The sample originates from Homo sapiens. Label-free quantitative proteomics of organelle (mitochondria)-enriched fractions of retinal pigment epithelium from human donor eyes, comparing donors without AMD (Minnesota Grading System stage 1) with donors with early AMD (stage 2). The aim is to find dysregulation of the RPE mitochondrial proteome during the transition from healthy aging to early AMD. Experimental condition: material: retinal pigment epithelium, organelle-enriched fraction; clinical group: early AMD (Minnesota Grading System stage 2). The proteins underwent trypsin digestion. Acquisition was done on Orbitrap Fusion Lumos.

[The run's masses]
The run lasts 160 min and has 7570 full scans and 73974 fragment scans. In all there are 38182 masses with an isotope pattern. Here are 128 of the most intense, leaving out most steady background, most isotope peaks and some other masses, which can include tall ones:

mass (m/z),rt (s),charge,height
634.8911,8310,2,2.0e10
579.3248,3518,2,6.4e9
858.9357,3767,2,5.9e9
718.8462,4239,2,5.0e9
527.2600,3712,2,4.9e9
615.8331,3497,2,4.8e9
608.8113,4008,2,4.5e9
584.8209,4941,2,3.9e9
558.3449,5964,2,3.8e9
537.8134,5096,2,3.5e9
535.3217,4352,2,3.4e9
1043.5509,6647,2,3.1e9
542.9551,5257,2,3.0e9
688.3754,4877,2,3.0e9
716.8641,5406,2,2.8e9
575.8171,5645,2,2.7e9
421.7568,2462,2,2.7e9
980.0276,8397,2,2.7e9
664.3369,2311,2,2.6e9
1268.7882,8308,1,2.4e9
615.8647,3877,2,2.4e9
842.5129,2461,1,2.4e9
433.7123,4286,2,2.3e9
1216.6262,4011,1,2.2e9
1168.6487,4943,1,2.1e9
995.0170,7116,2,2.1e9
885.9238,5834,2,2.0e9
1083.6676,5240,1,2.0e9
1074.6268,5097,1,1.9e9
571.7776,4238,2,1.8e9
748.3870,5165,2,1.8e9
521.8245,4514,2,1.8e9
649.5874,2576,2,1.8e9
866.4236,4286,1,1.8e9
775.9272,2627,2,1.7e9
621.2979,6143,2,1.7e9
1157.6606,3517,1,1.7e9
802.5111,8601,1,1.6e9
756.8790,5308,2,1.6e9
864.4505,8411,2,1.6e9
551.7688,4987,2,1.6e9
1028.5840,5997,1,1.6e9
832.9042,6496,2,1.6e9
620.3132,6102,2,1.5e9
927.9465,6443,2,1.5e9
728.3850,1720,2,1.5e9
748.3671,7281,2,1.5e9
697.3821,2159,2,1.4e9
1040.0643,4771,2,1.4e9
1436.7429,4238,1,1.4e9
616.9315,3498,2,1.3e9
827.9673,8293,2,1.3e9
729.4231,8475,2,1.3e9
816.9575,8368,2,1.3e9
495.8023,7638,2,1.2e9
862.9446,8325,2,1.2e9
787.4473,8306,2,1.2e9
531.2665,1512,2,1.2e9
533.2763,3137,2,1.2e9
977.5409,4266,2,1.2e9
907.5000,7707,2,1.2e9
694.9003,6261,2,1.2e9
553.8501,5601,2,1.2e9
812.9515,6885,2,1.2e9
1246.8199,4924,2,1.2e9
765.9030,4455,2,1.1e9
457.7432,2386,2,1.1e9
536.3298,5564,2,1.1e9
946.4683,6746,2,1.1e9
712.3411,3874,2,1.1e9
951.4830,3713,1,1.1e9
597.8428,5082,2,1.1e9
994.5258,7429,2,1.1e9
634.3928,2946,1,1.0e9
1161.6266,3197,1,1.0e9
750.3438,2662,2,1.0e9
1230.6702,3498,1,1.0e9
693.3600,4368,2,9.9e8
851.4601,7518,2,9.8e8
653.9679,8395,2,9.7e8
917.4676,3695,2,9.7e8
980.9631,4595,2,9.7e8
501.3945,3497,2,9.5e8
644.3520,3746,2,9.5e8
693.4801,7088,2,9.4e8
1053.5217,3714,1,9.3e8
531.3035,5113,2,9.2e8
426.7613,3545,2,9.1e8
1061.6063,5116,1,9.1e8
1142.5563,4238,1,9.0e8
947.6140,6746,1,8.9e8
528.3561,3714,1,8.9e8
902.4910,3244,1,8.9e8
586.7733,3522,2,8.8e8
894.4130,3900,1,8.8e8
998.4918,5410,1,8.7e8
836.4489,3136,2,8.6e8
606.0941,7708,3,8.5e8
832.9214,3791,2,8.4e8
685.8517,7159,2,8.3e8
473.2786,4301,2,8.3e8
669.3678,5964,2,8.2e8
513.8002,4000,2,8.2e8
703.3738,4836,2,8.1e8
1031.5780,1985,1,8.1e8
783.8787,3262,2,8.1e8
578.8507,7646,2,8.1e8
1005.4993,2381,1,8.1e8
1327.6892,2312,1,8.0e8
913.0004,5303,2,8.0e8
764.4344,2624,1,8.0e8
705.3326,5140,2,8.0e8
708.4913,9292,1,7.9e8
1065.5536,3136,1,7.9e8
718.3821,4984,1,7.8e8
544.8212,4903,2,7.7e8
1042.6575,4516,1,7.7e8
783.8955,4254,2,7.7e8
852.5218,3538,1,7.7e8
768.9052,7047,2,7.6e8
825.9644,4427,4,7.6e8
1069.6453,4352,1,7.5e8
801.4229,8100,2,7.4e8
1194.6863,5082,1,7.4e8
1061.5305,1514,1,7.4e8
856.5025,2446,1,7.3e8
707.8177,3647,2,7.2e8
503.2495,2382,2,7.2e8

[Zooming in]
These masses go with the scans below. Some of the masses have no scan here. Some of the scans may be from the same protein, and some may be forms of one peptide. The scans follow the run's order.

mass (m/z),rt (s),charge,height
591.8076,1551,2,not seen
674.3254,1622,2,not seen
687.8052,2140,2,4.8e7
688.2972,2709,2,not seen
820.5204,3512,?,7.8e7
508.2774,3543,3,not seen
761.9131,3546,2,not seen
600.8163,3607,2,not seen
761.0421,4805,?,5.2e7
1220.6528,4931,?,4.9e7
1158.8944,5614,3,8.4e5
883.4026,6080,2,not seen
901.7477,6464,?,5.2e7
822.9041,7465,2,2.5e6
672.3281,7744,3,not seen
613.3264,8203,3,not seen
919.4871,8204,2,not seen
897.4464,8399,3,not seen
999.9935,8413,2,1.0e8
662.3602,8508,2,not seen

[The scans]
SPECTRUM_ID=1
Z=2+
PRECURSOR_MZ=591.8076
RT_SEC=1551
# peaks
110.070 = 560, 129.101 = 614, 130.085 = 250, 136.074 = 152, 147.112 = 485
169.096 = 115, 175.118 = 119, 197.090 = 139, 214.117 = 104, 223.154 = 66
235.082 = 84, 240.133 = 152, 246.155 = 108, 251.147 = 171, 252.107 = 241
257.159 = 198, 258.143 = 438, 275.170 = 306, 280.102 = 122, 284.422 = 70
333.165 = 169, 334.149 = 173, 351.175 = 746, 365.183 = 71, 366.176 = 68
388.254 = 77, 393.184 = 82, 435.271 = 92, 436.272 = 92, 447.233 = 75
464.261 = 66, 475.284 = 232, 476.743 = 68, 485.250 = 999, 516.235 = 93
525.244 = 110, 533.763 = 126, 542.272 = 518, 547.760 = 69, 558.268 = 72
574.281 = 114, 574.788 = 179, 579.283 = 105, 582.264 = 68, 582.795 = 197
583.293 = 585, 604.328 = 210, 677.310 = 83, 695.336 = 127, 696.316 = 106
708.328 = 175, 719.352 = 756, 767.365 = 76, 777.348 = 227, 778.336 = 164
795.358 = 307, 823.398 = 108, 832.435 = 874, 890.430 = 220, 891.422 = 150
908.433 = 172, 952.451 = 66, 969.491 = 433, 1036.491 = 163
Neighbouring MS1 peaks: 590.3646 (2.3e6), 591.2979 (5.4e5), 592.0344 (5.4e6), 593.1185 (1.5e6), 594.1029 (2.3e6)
Peak labels: [(147.112, "y1"), (275.170, "y2"), (388.254, "y3"), (475.284, "y4"), (604.328, "y5"), (719.352, "y6"), (832.435, "y7"), (969.491, "y8"), (485.250, "y8^2"), (542.272, "y9^2"), (214.117, "b2"), (351.175, "b3"), (464.261, "b4"), (579.283, "b5"), (708.328, "b6"), (795.358, "b7"), (908.433, "b8"), (1036.491, "b9"), (129.101, "y1-18"), (130.085, "y1-17"), (257.159, "y2-18"), (258.143, "y2-17"), (476.743, "y8-17^2"), (533.763, "y9-17^2"), (197.090, "b2-17"), (333.165, "b3-18"), (334.149, "b3-17"), (447.233, "b4-17"), (777.348, "b7-18"), (778.336, "b7-17"), (890.430, "b8-18"), (891.422, "b8-17"), (767.365, "a7"), (582.795, "precursor-18^2"), (583.293, "precursor-17^2"), (223.154, "int(HL-28)"), (251.147, "int(HL)"), (252.107, "int(NH)"), (366.176, "int(HLD)"), (110.070, "Imm-H")]
Peptide call: VNHLDESLQK
P(correct): 99%
Source protein: Lecithin retinol acyltransferase (LRAT, O95237)

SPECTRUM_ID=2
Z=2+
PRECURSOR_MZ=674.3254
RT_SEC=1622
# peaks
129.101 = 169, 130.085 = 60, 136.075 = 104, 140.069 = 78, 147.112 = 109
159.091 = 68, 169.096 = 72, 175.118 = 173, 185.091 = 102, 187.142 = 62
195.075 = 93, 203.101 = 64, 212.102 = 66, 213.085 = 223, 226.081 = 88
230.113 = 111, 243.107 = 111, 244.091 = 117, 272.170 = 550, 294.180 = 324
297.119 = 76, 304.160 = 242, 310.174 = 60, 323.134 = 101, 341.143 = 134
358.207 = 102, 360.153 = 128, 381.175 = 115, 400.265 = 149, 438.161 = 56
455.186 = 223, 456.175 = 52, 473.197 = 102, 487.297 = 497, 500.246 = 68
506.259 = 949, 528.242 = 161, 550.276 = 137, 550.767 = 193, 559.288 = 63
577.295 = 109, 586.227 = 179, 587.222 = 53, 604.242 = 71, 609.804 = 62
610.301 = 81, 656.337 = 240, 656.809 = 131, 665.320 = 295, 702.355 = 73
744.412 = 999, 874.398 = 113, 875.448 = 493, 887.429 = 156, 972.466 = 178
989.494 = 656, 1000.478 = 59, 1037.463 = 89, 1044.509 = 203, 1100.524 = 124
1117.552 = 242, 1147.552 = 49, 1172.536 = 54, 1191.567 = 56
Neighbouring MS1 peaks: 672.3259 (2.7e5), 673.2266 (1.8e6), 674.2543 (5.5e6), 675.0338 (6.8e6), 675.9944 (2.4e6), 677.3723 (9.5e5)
Peak labels: [(175.118, "y1"), (272.170, "y2"), (400.265, "y3"), (487.297, "y4"), (744.412, "y6"), (875.448, "y7"), (989.494, "y8"), (1117.552, "y9"), (609.804, "y10^2"), (473.197, "b4"), (604.242, "b5"), (972.466, "y8-17"), (1100.524, "y9-17"), (550.276, "y9-18^2"), (550.767, "y9-17^2"), (213.085, "b2-18"), (341.143, "b3-18"), (455.186, "b4-18"), (456.175, "b4-17"), (586.227, "b5-18"), (203.101, "a2"), (665.320, "precursor-18^2"), (212.102, "int(TQ-18)"), (230.113, "int(TQ)"), (243.107, "int(QN)"), (159.091, "Imm-W"), (610.301, "y10^2 M+1")]
Peptide call: ETQNMAWSKPR
P(correct): 99%
Source protein: Mitochondrial import inner membrane translocase subunit Tim23 (TIMM23, O14925)

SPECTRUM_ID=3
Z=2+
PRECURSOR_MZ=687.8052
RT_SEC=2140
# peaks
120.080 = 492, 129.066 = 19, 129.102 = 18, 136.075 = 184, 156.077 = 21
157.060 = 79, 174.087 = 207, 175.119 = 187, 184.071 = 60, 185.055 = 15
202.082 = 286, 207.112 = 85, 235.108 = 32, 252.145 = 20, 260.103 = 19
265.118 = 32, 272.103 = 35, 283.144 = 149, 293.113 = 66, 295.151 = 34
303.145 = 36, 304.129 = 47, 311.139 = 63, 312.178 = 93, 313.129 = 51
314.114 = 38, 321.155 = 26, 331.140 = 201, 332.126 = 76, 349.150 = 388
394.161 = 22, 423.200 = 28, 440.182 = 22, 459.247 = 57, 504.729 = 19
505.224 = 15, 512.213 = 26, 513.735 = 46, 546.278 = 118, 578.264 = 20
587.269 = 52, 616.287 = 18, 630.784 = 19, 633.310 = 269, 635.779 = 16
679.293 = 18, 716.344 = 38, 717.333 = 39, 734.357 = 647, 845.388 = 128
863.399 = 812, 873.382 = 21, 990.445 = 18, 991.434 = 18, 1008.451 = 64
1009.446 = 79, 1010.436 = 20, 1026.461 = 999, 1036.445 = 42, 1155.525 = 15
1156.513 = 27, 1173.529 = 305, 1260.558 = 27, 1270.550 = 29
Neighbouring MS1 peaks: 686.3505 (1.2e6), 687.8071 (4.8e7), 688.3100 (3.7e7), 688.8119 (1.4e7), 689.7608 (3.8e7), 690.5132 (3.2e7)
Peak labels: [(175.119, "y1"), (312.178, "y2"), (459.247, "y3"), (546.278, "y4"), (633.310, "y5"), (734.357, "y6"), (863.399, "y7"), (1026.461, "y8"), (513.735, "y8^2"), (1173.529, "y9"), (587.269, "y9^2"), (1260.558, "y10"), (630.784, "y10^2"), (202.082, "b2"), (349.150, "b3"), (512.213, "b4"), (295.151, "y2-17"), (616.287, "y5-17"), (716.344, "y6-18"), (717.333, "y6-17"), (845.388, "y7-18"), (423.200, "y7-18^2"), (1008.451, "y8-18"), (504.729, "y8-18^2"), (505.224, "y8-17^2"), (1155.525, "y9-18"), (1156.513, "y9-17"), (578.264, "y9-18^2"), (184.071, "b2-18"), (185.055, "b2-17"), (331.140, "b3-18"), (332.126, "b3-17"), (174.087, "a2"), (321.155, "a3"), (679.293, "precursor-17^2"), (207.112, "int(SF-28)"), (235.108, "int(SF)"), (265.118, "int(YE-28)"), (283.144, "int(FY-28)"), (293.113, "int(YE)"), (311.139, "int(FY)"), (394.161, "int(YET)"), (440.182, "int(FYE)"), (120.080, "Imm-F"), (136.075, "Imm-Y"), (1009.446, "y8-18 M+1")]
Peptide call: NSFYETSSFHR
P(correct): 99%
Source protein: Lecithin retinol acyltransferase (LRAT, O95237)

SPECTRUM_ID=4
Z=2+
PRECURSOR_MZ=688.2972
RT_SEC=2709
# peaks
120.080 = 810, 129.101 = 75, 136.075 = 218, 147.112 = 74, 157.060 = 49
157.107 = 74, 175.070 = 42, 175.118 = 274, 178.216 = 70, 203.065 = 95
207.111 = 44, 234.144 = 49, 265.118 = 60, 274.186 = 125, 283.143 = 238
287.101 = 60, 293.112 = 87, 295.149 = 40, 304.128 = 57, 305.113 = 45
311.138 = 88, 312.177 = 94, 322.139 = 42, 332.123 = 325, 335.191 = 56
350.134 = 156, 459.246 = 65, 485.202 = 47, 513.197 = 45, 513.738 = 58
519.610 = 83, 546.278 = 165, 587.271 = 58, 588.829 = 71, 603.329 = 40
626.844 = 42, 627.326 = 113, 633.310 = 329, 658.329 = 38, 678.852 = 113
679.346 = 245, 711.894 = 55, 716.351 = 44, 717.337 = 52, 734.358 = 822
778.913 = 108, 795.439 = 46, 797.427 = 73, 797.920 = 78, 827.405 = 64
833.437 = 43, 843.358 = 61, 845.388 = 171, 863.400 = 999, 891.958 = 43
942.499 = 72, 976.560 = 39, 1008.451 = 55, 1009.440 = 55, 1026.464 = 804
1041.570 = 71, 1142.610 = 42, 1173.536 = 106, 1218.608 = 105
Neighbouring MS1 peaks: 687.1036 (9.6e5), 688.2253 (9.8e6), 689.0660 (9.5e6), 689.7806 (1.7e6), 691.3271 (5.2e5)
Relative to scan 3, this peptide measures about 0.98 Da heavier. Recurring here: that scan's y4, y5, y6, y7, y8, y8^2, y9 and y9^2. Moved by the same mass: scan 3's b2 to 203.065, b3 to 350.134, b4 to 513.197.
Peak labels: [(175.118, "y1"), (312.177, "y2"), (459.246, "y3"), (546.278, "y4"), (633.310, "y5"), (734.358, "y6"), (863.400, "y7"), (1026.464, "y8"), (513.738, "y8^2"), (1173.536, "y9"), (587.271, "y9^2"), (203.065, "b2"), (350.134, "b3"), (513.197, "b4"), (157.107, "y1-18"), (295.149, "y2-17"), (716.351, "y6-18"), (717.337, "y6-17"), (845.388, "y7-18"), (1008.451, "y8-18"), (1009.440, "y8-17"), (332.123, "b3-18"), (175.070, "a2"), (322.139, "a3"), (485.202, "a4"), (265.118, "int(YE-28)"), (283.143, "int(FY-28)"), (293.112, "int(YE)"), (311.138, "int(FY)"), (120.080, "Imm-F"), (136.075, "Imm-Y")]
Peptide call: N[+0.9840]SFYETSSFHR
P(correct): 98%
Source protein: Lecithin retinol acyltransferase (LRAT, O95237)

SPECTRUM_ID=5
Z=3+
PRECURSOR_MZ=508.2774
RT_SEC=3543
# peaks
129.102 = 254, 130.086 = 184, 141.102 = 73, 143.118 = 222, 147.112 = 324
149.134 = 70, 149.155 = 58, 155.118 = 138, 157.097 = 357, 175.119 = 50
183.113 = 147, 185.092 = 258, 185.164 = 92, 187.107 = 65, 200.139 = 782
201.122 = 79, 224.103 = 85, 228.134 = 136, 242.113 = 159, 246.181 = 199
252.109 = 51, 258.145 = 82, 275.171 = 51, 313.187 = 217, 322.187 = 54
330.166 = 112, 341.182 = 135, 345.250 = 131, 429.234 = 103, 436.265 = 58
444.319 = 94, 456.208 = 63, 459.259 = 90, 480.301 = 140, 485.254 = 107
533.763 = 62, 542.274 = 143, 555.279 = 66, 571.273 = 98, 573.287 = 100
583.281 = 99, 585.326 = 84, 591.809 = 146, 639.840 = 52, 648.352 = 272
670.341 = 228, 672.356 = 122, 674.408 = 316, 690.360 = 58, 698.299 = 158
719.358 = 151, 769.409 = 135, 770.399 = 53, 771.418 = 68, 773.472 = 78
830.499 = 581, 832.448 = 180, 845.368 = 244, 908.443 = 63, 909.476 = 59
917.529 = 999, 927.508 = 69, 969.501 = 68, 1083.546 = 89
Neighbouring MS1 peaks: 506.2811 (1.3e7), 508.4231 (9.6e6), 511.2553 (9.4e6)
Relative to scan 1, this peptide measures about 340.21 Da heavier. Recurring here: scan 1's y1, y2, y6, y7, y8, y8^2 and y9^2.
Peak labels: [(147.112, "y1"), (275.171, "y2"), (719.358, "y6"), (832.448, "y7"), (969.501, "y8"), (485.254, "y8^2"), (1083.546, "y9"), (542.274, "y9^2"), (591.809, "y10^2"), (648.352, "y11^2"), (228.134, "b2"), (129.102, "y1-18"), (130.086, "y1-17"), (258.145, "y2-17"), (533.763, "y9-17^2"), (639.840, "y11-17^2"), (200.139, "a2"), (330.166, "int(ESL)")]
Peptide call: NILVNHLDESLQK
P(correct): 99%
Source protein: Lecithin retinol acyltransferase (LRAT, O95237)

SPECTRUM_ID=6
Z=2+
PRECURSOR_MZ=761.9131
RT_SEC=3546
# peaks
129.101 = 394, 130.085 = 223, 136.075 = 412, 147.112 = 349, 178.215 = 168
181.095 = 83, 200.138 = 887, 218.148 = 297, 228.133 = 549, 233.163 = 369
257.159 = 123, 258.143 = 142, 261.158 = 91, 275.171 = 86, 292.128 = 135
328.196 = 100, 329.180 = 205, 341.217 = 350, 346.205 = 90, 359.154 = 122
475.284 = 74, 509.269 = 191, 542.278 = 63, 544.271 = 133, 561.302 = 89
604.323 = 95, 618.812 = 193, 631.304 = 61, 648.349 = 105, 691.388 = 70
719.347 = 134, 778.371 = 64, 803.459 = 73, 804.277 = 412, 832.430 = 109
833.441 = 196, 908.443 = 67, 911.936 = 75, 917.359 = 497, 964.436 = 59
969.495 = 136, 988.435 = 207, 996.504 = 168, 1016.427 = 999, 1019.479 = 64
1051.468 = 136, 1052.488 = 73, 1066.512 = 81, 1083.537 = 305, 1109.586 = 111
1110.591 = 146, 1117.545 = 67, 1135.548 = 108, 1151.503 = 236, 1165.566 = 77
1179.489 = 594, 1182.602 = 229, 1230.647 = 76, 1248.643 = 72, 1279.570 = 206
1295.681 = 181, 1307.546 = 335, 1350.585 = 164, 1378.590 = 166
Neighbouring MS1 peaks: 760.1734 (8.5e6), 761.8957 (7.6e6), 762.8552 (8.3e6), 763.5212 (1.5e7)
The same neutral mass as scan 5, at another charge and at about the same time. The peaks in common include that scan's y1, y2, y6, y7, y8, y9, y9^2 and y11^2.
Peak labels: [(147.112, "y1"), (275.171, "y2"), (475.284, "y4"), (604.323, "y5"), (719.347, "y6"), (832.430, "y7"), (969.495, "y8"), (1083.537, "y9"), (542.278, "y9^2"), (1182.602, "y10"), (1295.681, "y11"), (648.349, "y11^2"), (228.133, "b2"), (341.217, "b3"), (691.388, "b6"), (1135.548, "b10"), (1248.643, "b11"), (129.101, "y1-18"), (130.085, "y1-17"), (257.159, "y2-18"), (258.143, "y2-17"), (1066.512, "y9-17"), (1165.566, "y10-17"), (1117.545, "b10-18"), (1230.647, "b11-18"), (200.138, "a2"), (329.180, "int(SLQ)")]
Peptide call: NILVNHLDESLQK
P(correct): 99%
Source protein: Lecithin retinol acyltransferase (LRAT, O95237)

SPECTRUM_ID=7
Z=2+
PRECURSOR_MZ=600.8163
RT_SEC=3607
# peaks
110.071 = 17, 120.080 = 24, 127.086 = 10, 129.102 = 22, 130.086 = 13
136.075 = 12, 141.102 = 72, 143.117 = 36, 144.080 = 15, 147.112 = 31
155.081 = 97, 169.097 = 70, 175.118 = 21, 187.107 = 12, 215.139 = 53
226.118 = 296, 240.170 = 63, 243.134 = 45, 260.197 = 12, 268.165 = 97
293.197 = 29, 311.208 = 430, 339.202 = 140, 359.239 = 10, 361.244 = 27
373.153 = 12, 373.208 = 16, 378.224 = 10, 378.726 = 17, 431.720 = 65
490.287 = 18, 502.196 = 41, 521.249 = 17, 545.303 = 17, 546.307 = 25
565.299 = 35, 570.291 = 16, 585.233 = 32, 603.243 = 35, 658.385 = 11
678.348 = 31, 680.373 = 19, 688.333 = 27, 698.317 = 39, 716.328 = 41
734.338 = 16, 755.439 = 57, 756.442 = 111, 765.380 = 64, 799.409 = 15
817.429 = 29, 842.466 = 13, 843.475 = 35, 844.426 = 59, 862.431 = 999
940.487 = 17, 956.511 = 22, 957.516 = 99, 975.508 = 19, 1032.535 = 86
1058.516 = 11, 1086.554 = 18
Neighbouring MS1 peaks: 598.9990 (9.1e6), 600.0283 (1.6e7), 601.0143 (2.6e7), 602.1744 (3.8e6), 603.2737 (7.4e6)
Peak labels: [(147.112, "y1"), (260.197, "y2"), (361.244, "y3"), (490.287, "y4"), (678.348, "y6"), (765.380, "y7"), (862.431, "y8"), (431.720, "y8^2"), (975.508, "y9"), (1032.535, "y10"), (565.299, "y11^2"), (169.097, "b2"), (226.118, "b3"), (339.202, "b4"), (129.102, "y1-18"), (130.086, "y1-17"), (844.426, "y8-18"), (141.102, "a2"), (311.208, "a4"), (127.086, "int(PG-28)"), (155.081, "int(PG)"), (215.139, "int(TL)"), (268.165, "int(PGI)"), (373.153, "int(PSGM)"), (502.196, "int(PSGME)"), (603.243, "int(PSGMET)")]
Peptide call: APGIPSGMETLK
P(correct): 99%
Source protein: Sulfotransferase 1A1 (SULT1A1, P50225)
Likely co-fragmented peptide: LENSPLGEALR, charge 2, m/z 599.82; its peaks: y1 175.118, b2 243.134, y3 359.239, y5 545.303, y6 658.385, y7 755.439, y8 842.466, y9 956.511

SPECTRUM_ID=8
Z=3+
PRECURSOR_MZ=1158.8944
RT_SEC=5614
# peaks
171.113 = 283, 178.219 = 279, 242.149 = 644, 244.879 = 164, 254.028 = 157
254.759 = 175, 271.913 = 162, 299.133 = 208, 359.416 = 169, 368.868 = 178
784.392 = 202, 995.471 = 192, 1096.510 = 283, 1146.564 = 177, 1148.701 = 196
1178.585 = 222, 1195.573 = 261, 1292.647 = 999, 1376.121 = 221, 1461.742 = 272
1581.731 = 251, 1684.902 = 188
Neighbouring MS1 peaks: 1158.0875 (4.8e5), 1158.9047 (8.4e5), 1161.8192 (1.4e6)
Peak labels: [(995.471, "y7"), (1096.510, "y8"), (1195.573, "y9"), (171.113, "b2"), (242.149, "b3"), (299.133, "int(PSN)")]
Peptide call: GLAAPSNLSMNQTLEGHSGSVQVVTWNEQYQK at M+1
P(correct): 55%
Source protein: WD repeat-containing protein 35 (WDR35, Q9P2L0), if the peptide is right

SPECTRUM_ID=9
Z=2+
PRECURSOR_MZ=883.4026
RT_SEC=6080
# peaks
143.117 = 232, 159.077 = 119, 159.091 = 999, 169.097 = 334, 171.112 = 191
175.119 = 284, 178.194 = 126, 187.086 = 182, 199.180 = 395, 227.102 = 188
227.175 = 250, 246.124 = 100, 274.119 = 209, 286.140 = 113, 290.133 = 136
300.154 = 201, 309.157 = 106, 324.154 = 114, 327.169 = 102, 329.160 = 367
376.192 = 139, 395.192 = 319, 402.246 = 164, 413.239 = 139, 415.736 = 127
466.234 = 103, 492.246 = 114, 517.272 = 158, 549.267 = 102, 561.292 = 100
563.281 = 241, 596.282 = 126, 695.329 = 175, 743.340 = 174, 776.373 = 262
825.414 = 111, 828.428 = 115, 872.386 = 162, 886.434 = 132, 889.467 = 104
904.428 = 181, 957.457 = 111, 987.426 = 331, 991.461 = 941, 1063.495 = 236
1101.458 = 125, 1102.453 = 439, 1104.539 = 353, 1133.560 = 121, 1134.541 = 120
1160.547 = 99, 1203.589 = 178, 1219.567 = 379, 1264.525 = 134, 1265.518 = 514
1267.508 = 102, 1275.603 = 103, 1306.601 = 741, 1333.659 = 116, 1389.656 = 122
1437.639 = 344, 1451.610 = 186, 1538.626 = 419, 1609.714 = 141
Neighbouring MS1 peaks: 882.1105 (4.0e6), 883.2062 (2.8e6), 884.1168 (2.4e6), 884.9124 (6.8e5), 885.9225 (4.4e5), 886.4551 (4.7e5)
Peak labels: [(175.119, "y1"), (402.246, "y3"), (517.272, "y4"), (776.373, "y6"), (904.428, "y7"), (991.461, "y8"), (1104.539, "y9"), (1219.567, "y10"), (1306.601, "y11"), (1437.639, "y12"), (329.160, "b3"), (159.091, "Imm-W")]
Peptide call: AAWMSDISQC[+57.0215]VDNIR
P(correct): 99%
Source protein: Ras-specific guanine nucleotide-releasing factor 2 (RASGRF2, O14827)
Likely co-fragmented peptide: LISWYDNEFGYSNR, charge 2, m/z 882.40; its peaks: b2 227.175, y3 376.192, y5 596.282, y7 872.386, y9 1101.458, y10 1264.525

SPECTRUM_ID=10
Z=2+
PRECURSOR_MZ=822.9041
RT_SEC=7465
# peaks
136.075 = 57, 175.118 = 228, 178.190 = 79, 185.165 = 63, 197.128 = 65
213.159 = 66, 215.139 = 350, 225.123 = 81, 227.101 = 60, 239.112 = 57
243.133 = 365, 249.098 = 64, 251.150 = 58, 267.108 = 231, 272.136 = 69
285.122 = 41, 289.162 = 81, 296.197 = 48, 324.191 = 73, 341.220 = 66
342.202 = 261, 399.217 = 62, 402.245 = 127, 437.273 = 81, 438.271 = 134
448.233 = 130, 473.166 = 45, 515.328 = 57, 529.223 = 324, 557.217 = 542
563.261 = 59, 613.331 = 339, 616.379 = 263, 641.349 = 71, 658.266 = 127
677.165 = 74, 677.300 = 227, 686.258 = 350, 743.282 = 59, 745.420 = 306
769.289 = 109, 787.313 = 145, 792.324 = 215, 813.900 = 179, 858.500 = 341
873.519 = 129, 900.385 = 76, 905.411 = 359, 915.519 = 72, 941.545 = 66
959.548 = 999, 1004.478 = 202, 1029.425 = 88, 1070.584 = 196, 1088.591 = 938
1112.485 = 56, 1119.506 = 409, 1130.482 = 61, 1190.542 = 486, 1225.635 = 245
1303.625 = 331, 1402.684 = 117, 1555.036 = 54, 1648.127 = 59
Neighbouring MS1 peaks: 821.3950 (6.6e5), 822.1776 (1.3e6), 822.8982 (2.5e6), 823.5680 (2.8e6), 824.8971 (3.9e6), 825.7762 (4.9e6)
Peak labels: [(175.118, "y1"), (289.162, "y2"), (402.245, "y3"), (515.328, "y4"), (616.379, "y5"), (745.420, "y6"), (858.500, "y7"), (959.548, "y8"), (1088.591, "y9"), (1225.635, "y10"), (613.331, "y10^2"), (557.217, "b4"), (686.258, "b5"), (787.313, "b6"), (900.385, "b7"), (1029.425, "b8"), (1130.482, "b9"), (272.136, "y2-17"), (941.545, "y8-18"), (1070.584, "y9-18"), (769.289, "b6-18"), (1112.485, "b9-18"), (529.223, "a4"), (658.266, "a5"), (813.900, "precursor-18^2"), (197.128, "int(TL-18)"), (215.139, "int(TL)"), (225.123, "int(LE-18)"), (239.112, "int(HE-28)"), (243.133, "int(LE)"), (249.098, "int(HE-18)"), (251.150, "int(LH)"), (267.108, "int(HE)"), (341.220, "int(IIN)"), (136.075, "Imm-Y")]
Peptide call: C[+39.9949]YLHETLETIINR
P(correct): 70%
Source protein: 5'-AMP-activated protein kinase subunit gamma-1 (PRKAG1, P54619), if the peptide is right

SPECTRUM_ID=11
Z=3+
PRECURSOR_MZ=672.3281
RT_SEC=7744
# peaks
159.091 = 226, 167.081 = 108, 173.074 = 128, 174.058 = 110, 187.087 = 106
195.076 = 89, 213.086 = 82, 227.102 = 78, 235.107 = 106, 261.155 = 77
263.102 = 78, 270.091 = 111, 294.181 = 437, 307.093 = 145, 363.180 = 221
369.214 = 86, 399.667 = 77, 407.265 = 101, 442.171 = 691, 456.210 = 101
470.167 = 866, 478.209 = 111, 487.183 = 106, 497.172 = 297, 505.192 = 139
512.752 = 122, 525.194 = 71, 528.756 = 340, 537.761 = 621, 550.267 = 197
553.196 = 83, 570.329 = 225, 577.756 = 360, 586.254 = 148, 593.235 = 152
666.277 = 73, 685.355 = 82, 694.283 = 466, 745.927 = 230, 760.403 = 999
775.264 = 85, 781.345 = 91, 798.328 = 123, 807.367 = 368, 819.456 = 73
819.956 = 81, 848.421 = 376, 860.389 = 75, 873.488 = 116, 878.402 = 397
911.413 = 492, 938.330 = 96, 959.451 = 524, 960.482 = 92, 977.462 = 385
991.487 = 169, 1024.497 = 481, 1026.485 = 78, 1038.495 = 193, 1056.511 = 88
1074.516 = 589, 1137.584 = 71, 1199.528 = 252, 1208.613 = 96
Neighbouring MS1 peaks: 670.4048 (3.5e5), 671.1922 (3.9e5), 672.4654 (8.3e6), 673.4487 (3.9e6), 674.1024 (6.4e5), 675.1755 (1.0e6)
Peak labels: [(363.180, "y3"), (478.209, "y4"), (593.235, "y5"), (694.283, "y6"), (807.367, "y7"), (878.402, "y8"), (991.487, "y9"), (586.254, "b5"), (798.328, "b7"), (399.667, "b7^2"), (911.413, "b8"), (456.210, "b8^2"), (1024.497, "b9"), (512.752, "b9^2"), (1137.584, "b10"), (1208.613, "b11"), (860.389, "y8-18"), (487.183, "int(AHM[+15.9949]M)")]
Peptide call: VAHM[+15.9949]MPDILLALTDDMGR
P(correct): 55%
Other candidates: VAHMM[+15.9949]PDILLALTDDMGR (45%)
Source protein: Lecithin retinol acyltransferase (LRAT, O95237)

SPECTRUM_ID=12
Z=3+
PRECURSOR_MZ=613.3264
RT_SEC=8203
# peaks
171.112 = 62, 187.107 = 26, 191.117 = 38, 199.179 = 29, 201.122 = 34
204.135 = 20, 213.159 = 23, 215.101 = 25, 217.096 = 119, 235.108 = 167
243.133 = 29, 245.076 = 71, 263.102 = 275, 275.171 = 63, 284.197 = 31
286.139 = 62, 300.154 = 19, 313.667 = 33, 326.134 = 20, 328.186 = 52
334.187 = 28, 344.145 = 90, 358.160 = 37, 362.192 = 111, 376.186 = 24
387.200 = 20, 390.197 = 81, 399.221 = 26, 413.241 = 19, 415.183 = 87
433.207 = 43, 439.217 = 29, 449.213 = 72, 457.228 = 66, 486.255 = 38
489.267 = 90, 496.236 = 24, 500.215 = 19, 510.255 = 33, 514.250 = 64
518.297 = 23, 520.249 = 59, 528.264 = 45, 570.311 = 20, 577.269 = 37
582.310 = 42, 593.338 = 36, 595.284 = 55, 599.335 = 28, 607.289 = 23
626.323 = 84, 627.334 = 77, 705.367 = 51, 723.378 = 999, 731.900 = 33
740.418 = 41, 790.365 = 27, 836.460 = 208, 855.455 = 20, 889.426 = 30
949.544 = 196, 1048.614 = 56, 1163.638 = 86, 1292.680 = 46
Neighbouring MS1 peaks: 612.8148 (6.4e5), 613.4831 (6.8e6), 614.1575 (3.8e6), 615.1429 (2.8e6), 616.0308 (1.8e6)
Peak labels: [(204.135, "y2"), (275.171, "y3"), (390.197, "y4"), (489.267, "y5"), (626.323, "y6"), (313.667, "y6^2"), (723.378, "y7"), (362.192, "y7^2"), (836.460, "y8"), (949.544, "y9"), (1048.614, "y10"), (1163.638, "y11"), (1292.680, "y12"), (731.900, "y14^2"), (263.102, "b2"), (376.186, "b3"), (433.207, "b4"), (790.365, "b7"), (889.426, "b8"), (187.107, "y2-17"), (705.367, "y7-18"), (235.108, "a2"), (171.112, "int(LG)"), (213.159, "int(VL)"), (215.101, "int(DV)"), (243.133, "int(LE)"), (245.076, "int(ED)"), (284.197, "int(LGL)"), (286.139, "int(DLG)"), (300.154, "int(GLE)"), (326.134, "int(EDV-18)"), (328.186, "int(DVL)"), (334.187, "int(PHV)"), (344.145, "int(EDV)"), (358.160, "int(LED)"), (399.221, "int(DLGL)"), (413.241, "int(LGLE)"), (415.183, "int(GLED)"), (449.213, "int(PHVD)"), (457.228, "int(LEDV)"), (520.249, "int(PHVDA)"), (577.269, "int(PHVDAG)")]
Peptide call: FDLGLEDVLIPHVDAGK
P(correct): 99%
Source protein: Mannosyl-oligosaccharide 1,2-alpha-mannosidase IB (MAN1A2, O60476)

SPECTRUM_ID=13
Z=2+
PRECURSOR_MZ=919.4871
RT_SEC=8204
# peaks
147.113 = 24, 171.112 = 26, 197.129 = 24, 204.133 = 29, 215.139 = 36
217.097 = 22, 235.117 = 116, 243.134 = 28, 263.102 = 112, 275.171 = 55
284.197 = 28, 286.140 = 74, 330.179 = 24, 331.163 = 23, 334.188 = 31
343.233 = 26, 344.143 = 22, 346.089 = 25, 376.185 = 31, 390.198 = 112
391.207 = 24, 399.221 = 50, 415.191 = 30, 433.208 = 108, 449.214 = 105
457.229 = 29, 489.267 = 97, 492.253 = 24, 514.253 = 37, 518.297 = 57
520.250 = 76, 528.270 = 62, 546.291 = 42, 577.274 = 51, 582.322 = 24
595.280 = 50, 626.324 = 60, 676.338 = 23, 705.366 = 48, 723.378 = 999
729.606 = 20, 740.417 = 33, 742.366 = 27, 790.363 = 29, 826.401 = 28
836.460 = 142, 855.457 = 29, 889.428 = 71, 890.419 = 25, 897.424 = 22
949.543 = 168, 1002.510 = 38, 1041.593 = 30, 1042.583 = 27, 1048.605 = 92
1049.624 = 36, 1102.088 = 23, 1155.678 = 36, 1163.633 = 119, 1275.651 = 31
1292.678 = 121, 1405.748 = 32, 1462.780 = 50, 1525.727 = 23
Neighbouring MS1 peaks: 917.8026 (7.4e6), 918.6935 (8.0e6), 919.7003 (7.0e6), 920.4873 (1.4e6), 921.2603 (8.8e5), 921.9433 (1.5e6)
The same neutral mass as scan 12, in a different charge state and at about the same time. The peaks in common include that scan's y5, y6, y7, y8, y9, y10, y11 and y12.
Peak labels: [(147.113, "y1"), (204.133, "y2"), (275.171, "y3"), (390.198, "y4"), (489.267, "y5"), (626.324, "y6"), (723.378, "y7"), (836.460, "y8"), (949.543, "y9"), (1048.605, "y10"), (1163.633, "y11"), (582.322, "y11^2"), (1292.678, "y12"), (1405.748, "y13"), (1462.780, "y14"), (263.102, "b2"), (376.185, "b3"), (433.208, "b4"), (546.291, "b5"), (790.363, "b7"), (889.428, "b8"), (1002.510, "b9"), (705.366, "y7-18"), (1275.651, "y12-17"), (415.191, "b4-18"), (518.297, "a5"), (171.112, "int(LG)"), (215.139, "int(LE-28)"), (235.117, "int(PH)"), (243.134, "int(LE)"), (284.197, "int(LGL)"), (286.140, "int(DLG)"), (334.188, "int(PHV)"), (344.143, "int(EDV)"), (399.221, "int(DLGL)"), (449.214, "int(PHVD)"), (457.229, "int(LEDV)"), (520.250, "int(PHVDA)"), (577.274, "int(PHVDAG)")]
Peptide call: FDLGLEDVLIPHVDAGK
P(correct): 99%
Source protein: Mannosyl-oligosaccharide 1,2-alpha-mannosidase IB (MAN1A2, O60476)

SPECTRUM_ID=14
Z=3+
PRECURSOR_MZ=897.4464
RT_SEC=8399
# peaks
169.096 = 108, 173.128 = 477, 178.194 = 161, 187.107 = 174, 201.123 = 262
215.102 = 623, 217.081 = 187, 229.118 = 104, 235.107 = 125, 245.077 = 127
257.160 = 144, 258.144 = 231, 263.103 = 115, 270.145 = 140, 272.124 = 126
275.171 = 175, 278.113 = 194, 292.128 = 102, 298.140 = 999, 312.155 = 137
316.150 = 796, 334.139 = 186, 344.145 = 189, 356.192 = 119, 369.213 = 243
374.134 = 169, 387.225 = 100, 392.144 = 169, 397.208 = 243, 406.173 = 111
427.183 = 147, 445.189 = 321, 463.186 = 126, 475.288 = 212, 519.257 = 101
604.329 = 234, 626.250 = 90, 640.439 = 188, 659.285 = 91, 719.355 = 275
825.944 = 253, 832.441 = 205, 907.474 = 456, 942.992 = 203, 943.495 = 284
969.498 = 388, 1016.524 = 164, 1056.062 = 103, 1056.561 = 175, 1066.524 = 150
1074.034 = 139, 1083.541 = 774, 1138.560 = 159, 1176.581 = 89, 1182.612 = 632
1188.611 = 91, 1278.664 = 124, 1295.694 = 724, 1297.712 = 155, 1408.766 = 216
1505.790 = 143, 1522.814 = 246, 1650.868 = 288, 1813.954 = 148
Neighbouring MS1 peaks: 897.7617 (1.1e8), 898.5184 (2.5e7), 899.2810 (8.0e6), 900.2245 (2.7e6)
Against scan 6, this peptide measures about 1167.51 Da heavier. Recurring here: scan 6's y4, y5, y6, y7, y8, y9, y10 and y11.
Peak labels: [(275.171, "y2"), (475.288, "y4"), (604.329, "y5"), (719.355, "y6"), (832.441, "y7"), (969.498, "y8"), (1083.541, "y9"), (1182.612, "y10"), (1295.694, "y11"), (1408.766, "y12"), (1522.814, "y13"), (1650.868, "y15"), (825.944, "y15^2"), (1813.954, "y16"), (907.474, "y16^2"), (942.992, "y17^2"), (1016.524, "y18^2"), (1074.034, "y19^2"), (1138.560, "y20^2"), (215.102, "b2"), (316.150, "b3"), (659.285, "b6"), (257.160, "y2-18"), (258.144, "y2-17"), (1066.524, "y9-17"), (1278.664, "y11-17"), (1505.790, "y13-17"), (298.140, "b3-18"), (397.208, "b4-18"), (187.107, "a2"), (173.128, "int(TV-28)"), (201.123, "int(TV)"), (217.081, "int(DT)"), (229.118, "int(VE)"), (235.107, "int(AY)"), (245.077, "int(ED)"), (263.103, "int(DF)"), (292.128, "int(AYG)"), (334.139, "int(DFA)"), (344.145, "int(VED)"), (356.192, "int(GANI)"), (374.134, "int(EDF-18)"), (392.144, "int(EDF)"), (406.173, "int(YGAN)"), (445.189, "int(DTVE)"), (943.495, "y17^2 M+1")]
Peptide call: VDTVEDFAYGANILVNHLDESLQK
P(correct): 99%
Source protein: Lecithin retinol acyltransferase (LRAT, O95237)

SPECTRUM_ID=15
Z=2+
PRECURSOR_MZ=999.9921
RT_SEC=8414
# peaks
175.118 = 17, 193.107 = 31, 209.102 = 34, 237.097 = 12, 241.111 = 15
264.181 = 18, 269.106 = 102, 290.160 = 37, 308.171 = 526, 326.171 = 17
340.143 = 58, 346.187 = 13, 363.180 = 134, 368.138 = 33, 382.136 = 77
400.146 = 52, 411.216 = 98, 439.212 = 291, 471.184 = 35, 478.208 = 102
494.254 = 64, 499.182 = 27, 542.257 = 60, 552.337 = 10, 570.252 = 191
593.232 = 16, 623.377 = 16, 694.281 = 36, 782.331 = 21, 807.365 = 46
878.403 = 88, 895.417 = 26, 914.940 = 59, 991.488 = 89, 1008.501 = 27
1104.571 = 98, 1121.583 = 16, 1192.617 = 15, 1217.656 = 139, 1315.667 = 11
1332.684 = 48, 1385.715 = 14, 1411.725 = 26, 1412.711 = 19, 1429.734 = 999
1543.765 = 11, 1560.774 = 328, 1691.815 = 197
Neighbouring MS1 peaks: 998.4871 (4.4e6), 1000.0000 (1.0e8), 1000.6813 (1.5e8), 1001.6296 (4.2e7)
Peak labels: [(175.118, "y1"), (363.180, "y3"), (478.208, "y4"), (593.232, "y5"), (694.281, "y6"), (807.365, "y7"), (878.403, "y8"), (991.488, "y9"), (1104.571, "y10"), (1217.656, "y11"), (1332.684, "y12"), (1429.734, "y13"), (1560.774, "y14"), (1691.815, "y15"), (914.940, "y16^2"), (308.171, "b3"), (439.212, "b4"), (570.252, "b5"), (782.331, "b7"), (895.417, "b8"), (1008.501, "b9"), (1121.583, "b10"), (1192.617, "b11"), (1315.667, "y12-17"), (1411.725, "y13-18"), (1412.711, "y13-17"), (290.160, "b3-18"), (411.216, "a4"), (542.257, "a5"), (209.102, "int(AH)"), (241.111, "int(HM-28)"), (269.106, "int(HM)"), (326.171, "int(PDI)"), (340.143, "int(AHM)"), (400.146, "int(HMM)"), (471.184, "int(AHMM)"), (552.337, "int(PDILL)"), (623.377, "int(PDILLA)")]
Peptide call: VAHMMPDILLALTDDMGR
P(correct): 99%
Source protein: Lecithin retinol acyltransferase (LRAT, O95237)

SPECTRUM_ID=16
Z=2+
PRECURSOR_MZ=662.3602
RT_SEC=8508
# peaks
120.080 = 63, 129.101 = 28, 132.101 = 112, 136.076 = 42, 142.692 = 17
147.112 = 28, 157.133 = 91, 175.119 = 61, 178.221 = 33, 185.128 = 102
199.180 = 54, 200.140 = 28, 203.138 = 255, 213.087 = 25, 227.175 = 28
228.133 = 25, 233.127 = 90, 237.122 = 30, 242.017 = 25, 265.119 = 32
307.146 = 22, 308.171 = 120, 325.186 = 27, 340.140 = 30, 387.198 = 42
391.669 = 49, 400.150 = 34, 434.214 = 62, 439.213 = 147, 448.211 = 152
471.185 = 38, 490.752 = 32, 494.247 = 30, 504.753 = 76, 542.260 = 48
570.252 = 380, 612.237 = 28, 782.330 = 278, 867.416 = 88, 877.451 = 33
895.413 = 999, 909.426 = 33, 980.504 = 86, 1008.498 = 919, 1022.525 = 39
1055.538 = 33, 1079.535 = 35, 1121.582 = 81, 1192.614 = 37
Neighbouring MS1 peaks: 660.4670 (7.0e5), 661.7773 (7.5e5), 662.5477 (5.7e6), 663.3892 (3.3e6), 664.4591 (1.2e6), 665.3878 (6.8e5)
Relative to scan 15, this peptide measures about 675.26 Da lighter. The peaks in common include that scan's b3, b4, b5, b7, b8, b9, b10 and b11. Moved by the same mass: scan 15's y7 to 132.101 (y1 here), y8 to 203.138 (y2 here).
Peak labels: [(132.101, "y1"), (203.138, "y2"), (308.171, "b3"), (439.213, "b4"), (570.252, "b5"), (782.330, "b7"), (391.669, "b7^2"), (895.413, "b8"), (448.211, "b8^2"), (1008.498, "b9"), (504.753, "b9^2"), (1121.582, "b10"), (1192.614, "b11"), (185.128, "y2-18"), (542.260, "a5"), (867.416, "a8"), (980.504, "a9"), (199.180, "int(IL-28)"), (213.087, "int(PD)"), (227.175, "int(IL)"), (340.140, "int(AHM)"), (471.185, "int(AHMM)")]
Peptide call: VAHMMPDILLAL
P(correct): 99%
Source protein: Lecithin retinol acyltransferase (LRAT, O95237)

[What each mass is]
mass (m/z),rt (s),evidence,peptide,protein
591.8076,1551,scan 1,VNHLDESLQK,LRAT
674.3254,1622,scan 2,ETQNMAWSKPR,TIMM23
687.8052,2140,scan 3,NSFYETSSFHR,LRAT
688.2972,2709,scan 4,N[+0.9840]SFYETSSFHR,LRAT
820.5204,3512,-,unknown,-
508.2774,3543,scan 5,NILVNHLDESLQK,LRAT
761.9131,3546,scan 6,NILVNHLDESLQK,LRAT
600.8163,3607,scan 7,APGIPSGMETLK,SULT1A1
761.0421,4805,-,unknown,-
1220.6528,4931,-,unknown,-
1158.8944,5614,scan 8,GLAAPSNLSMNQTLEGHSGSVQVVTWNEQYQK at M+1 (uncertain),"WDR35, if the peptide is right"
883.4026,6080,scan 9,AAWMSDISQC[+57.0215]VDNIR,RASGRF2
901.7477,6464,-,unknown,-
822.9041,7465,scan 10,C[+39.9949]YLHETLETIINR (uncertain),"PRKAG1, if the peptide is right"
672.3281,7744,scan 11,VAHM[+15.9949]MPDILLALTDDMGR (site uncertain),LRAT
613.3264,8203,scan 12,FDLGLEDVLIPHVDAGK,MAN1A2
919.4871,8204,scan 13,FDLGLEDVLIPHVDAGK,MAN1A2
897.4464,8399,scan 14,VDTVEDFAYGANILVNHLDESLQK,LRAT
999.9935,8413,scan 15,VAHMMPDILLALTDDMGR,LRAT
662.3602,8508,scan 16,VAHMMPDILLAL,LRAT

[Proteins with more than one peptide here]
- Scans 1, 3, 4, 5, 6, 11, 14, 15 and 16: 6 peptides of Lecithin retinol acyltransferase (LRAT, O95237). These scans cover residues 37-47, 70-87 and 110-133 of its 230 residues.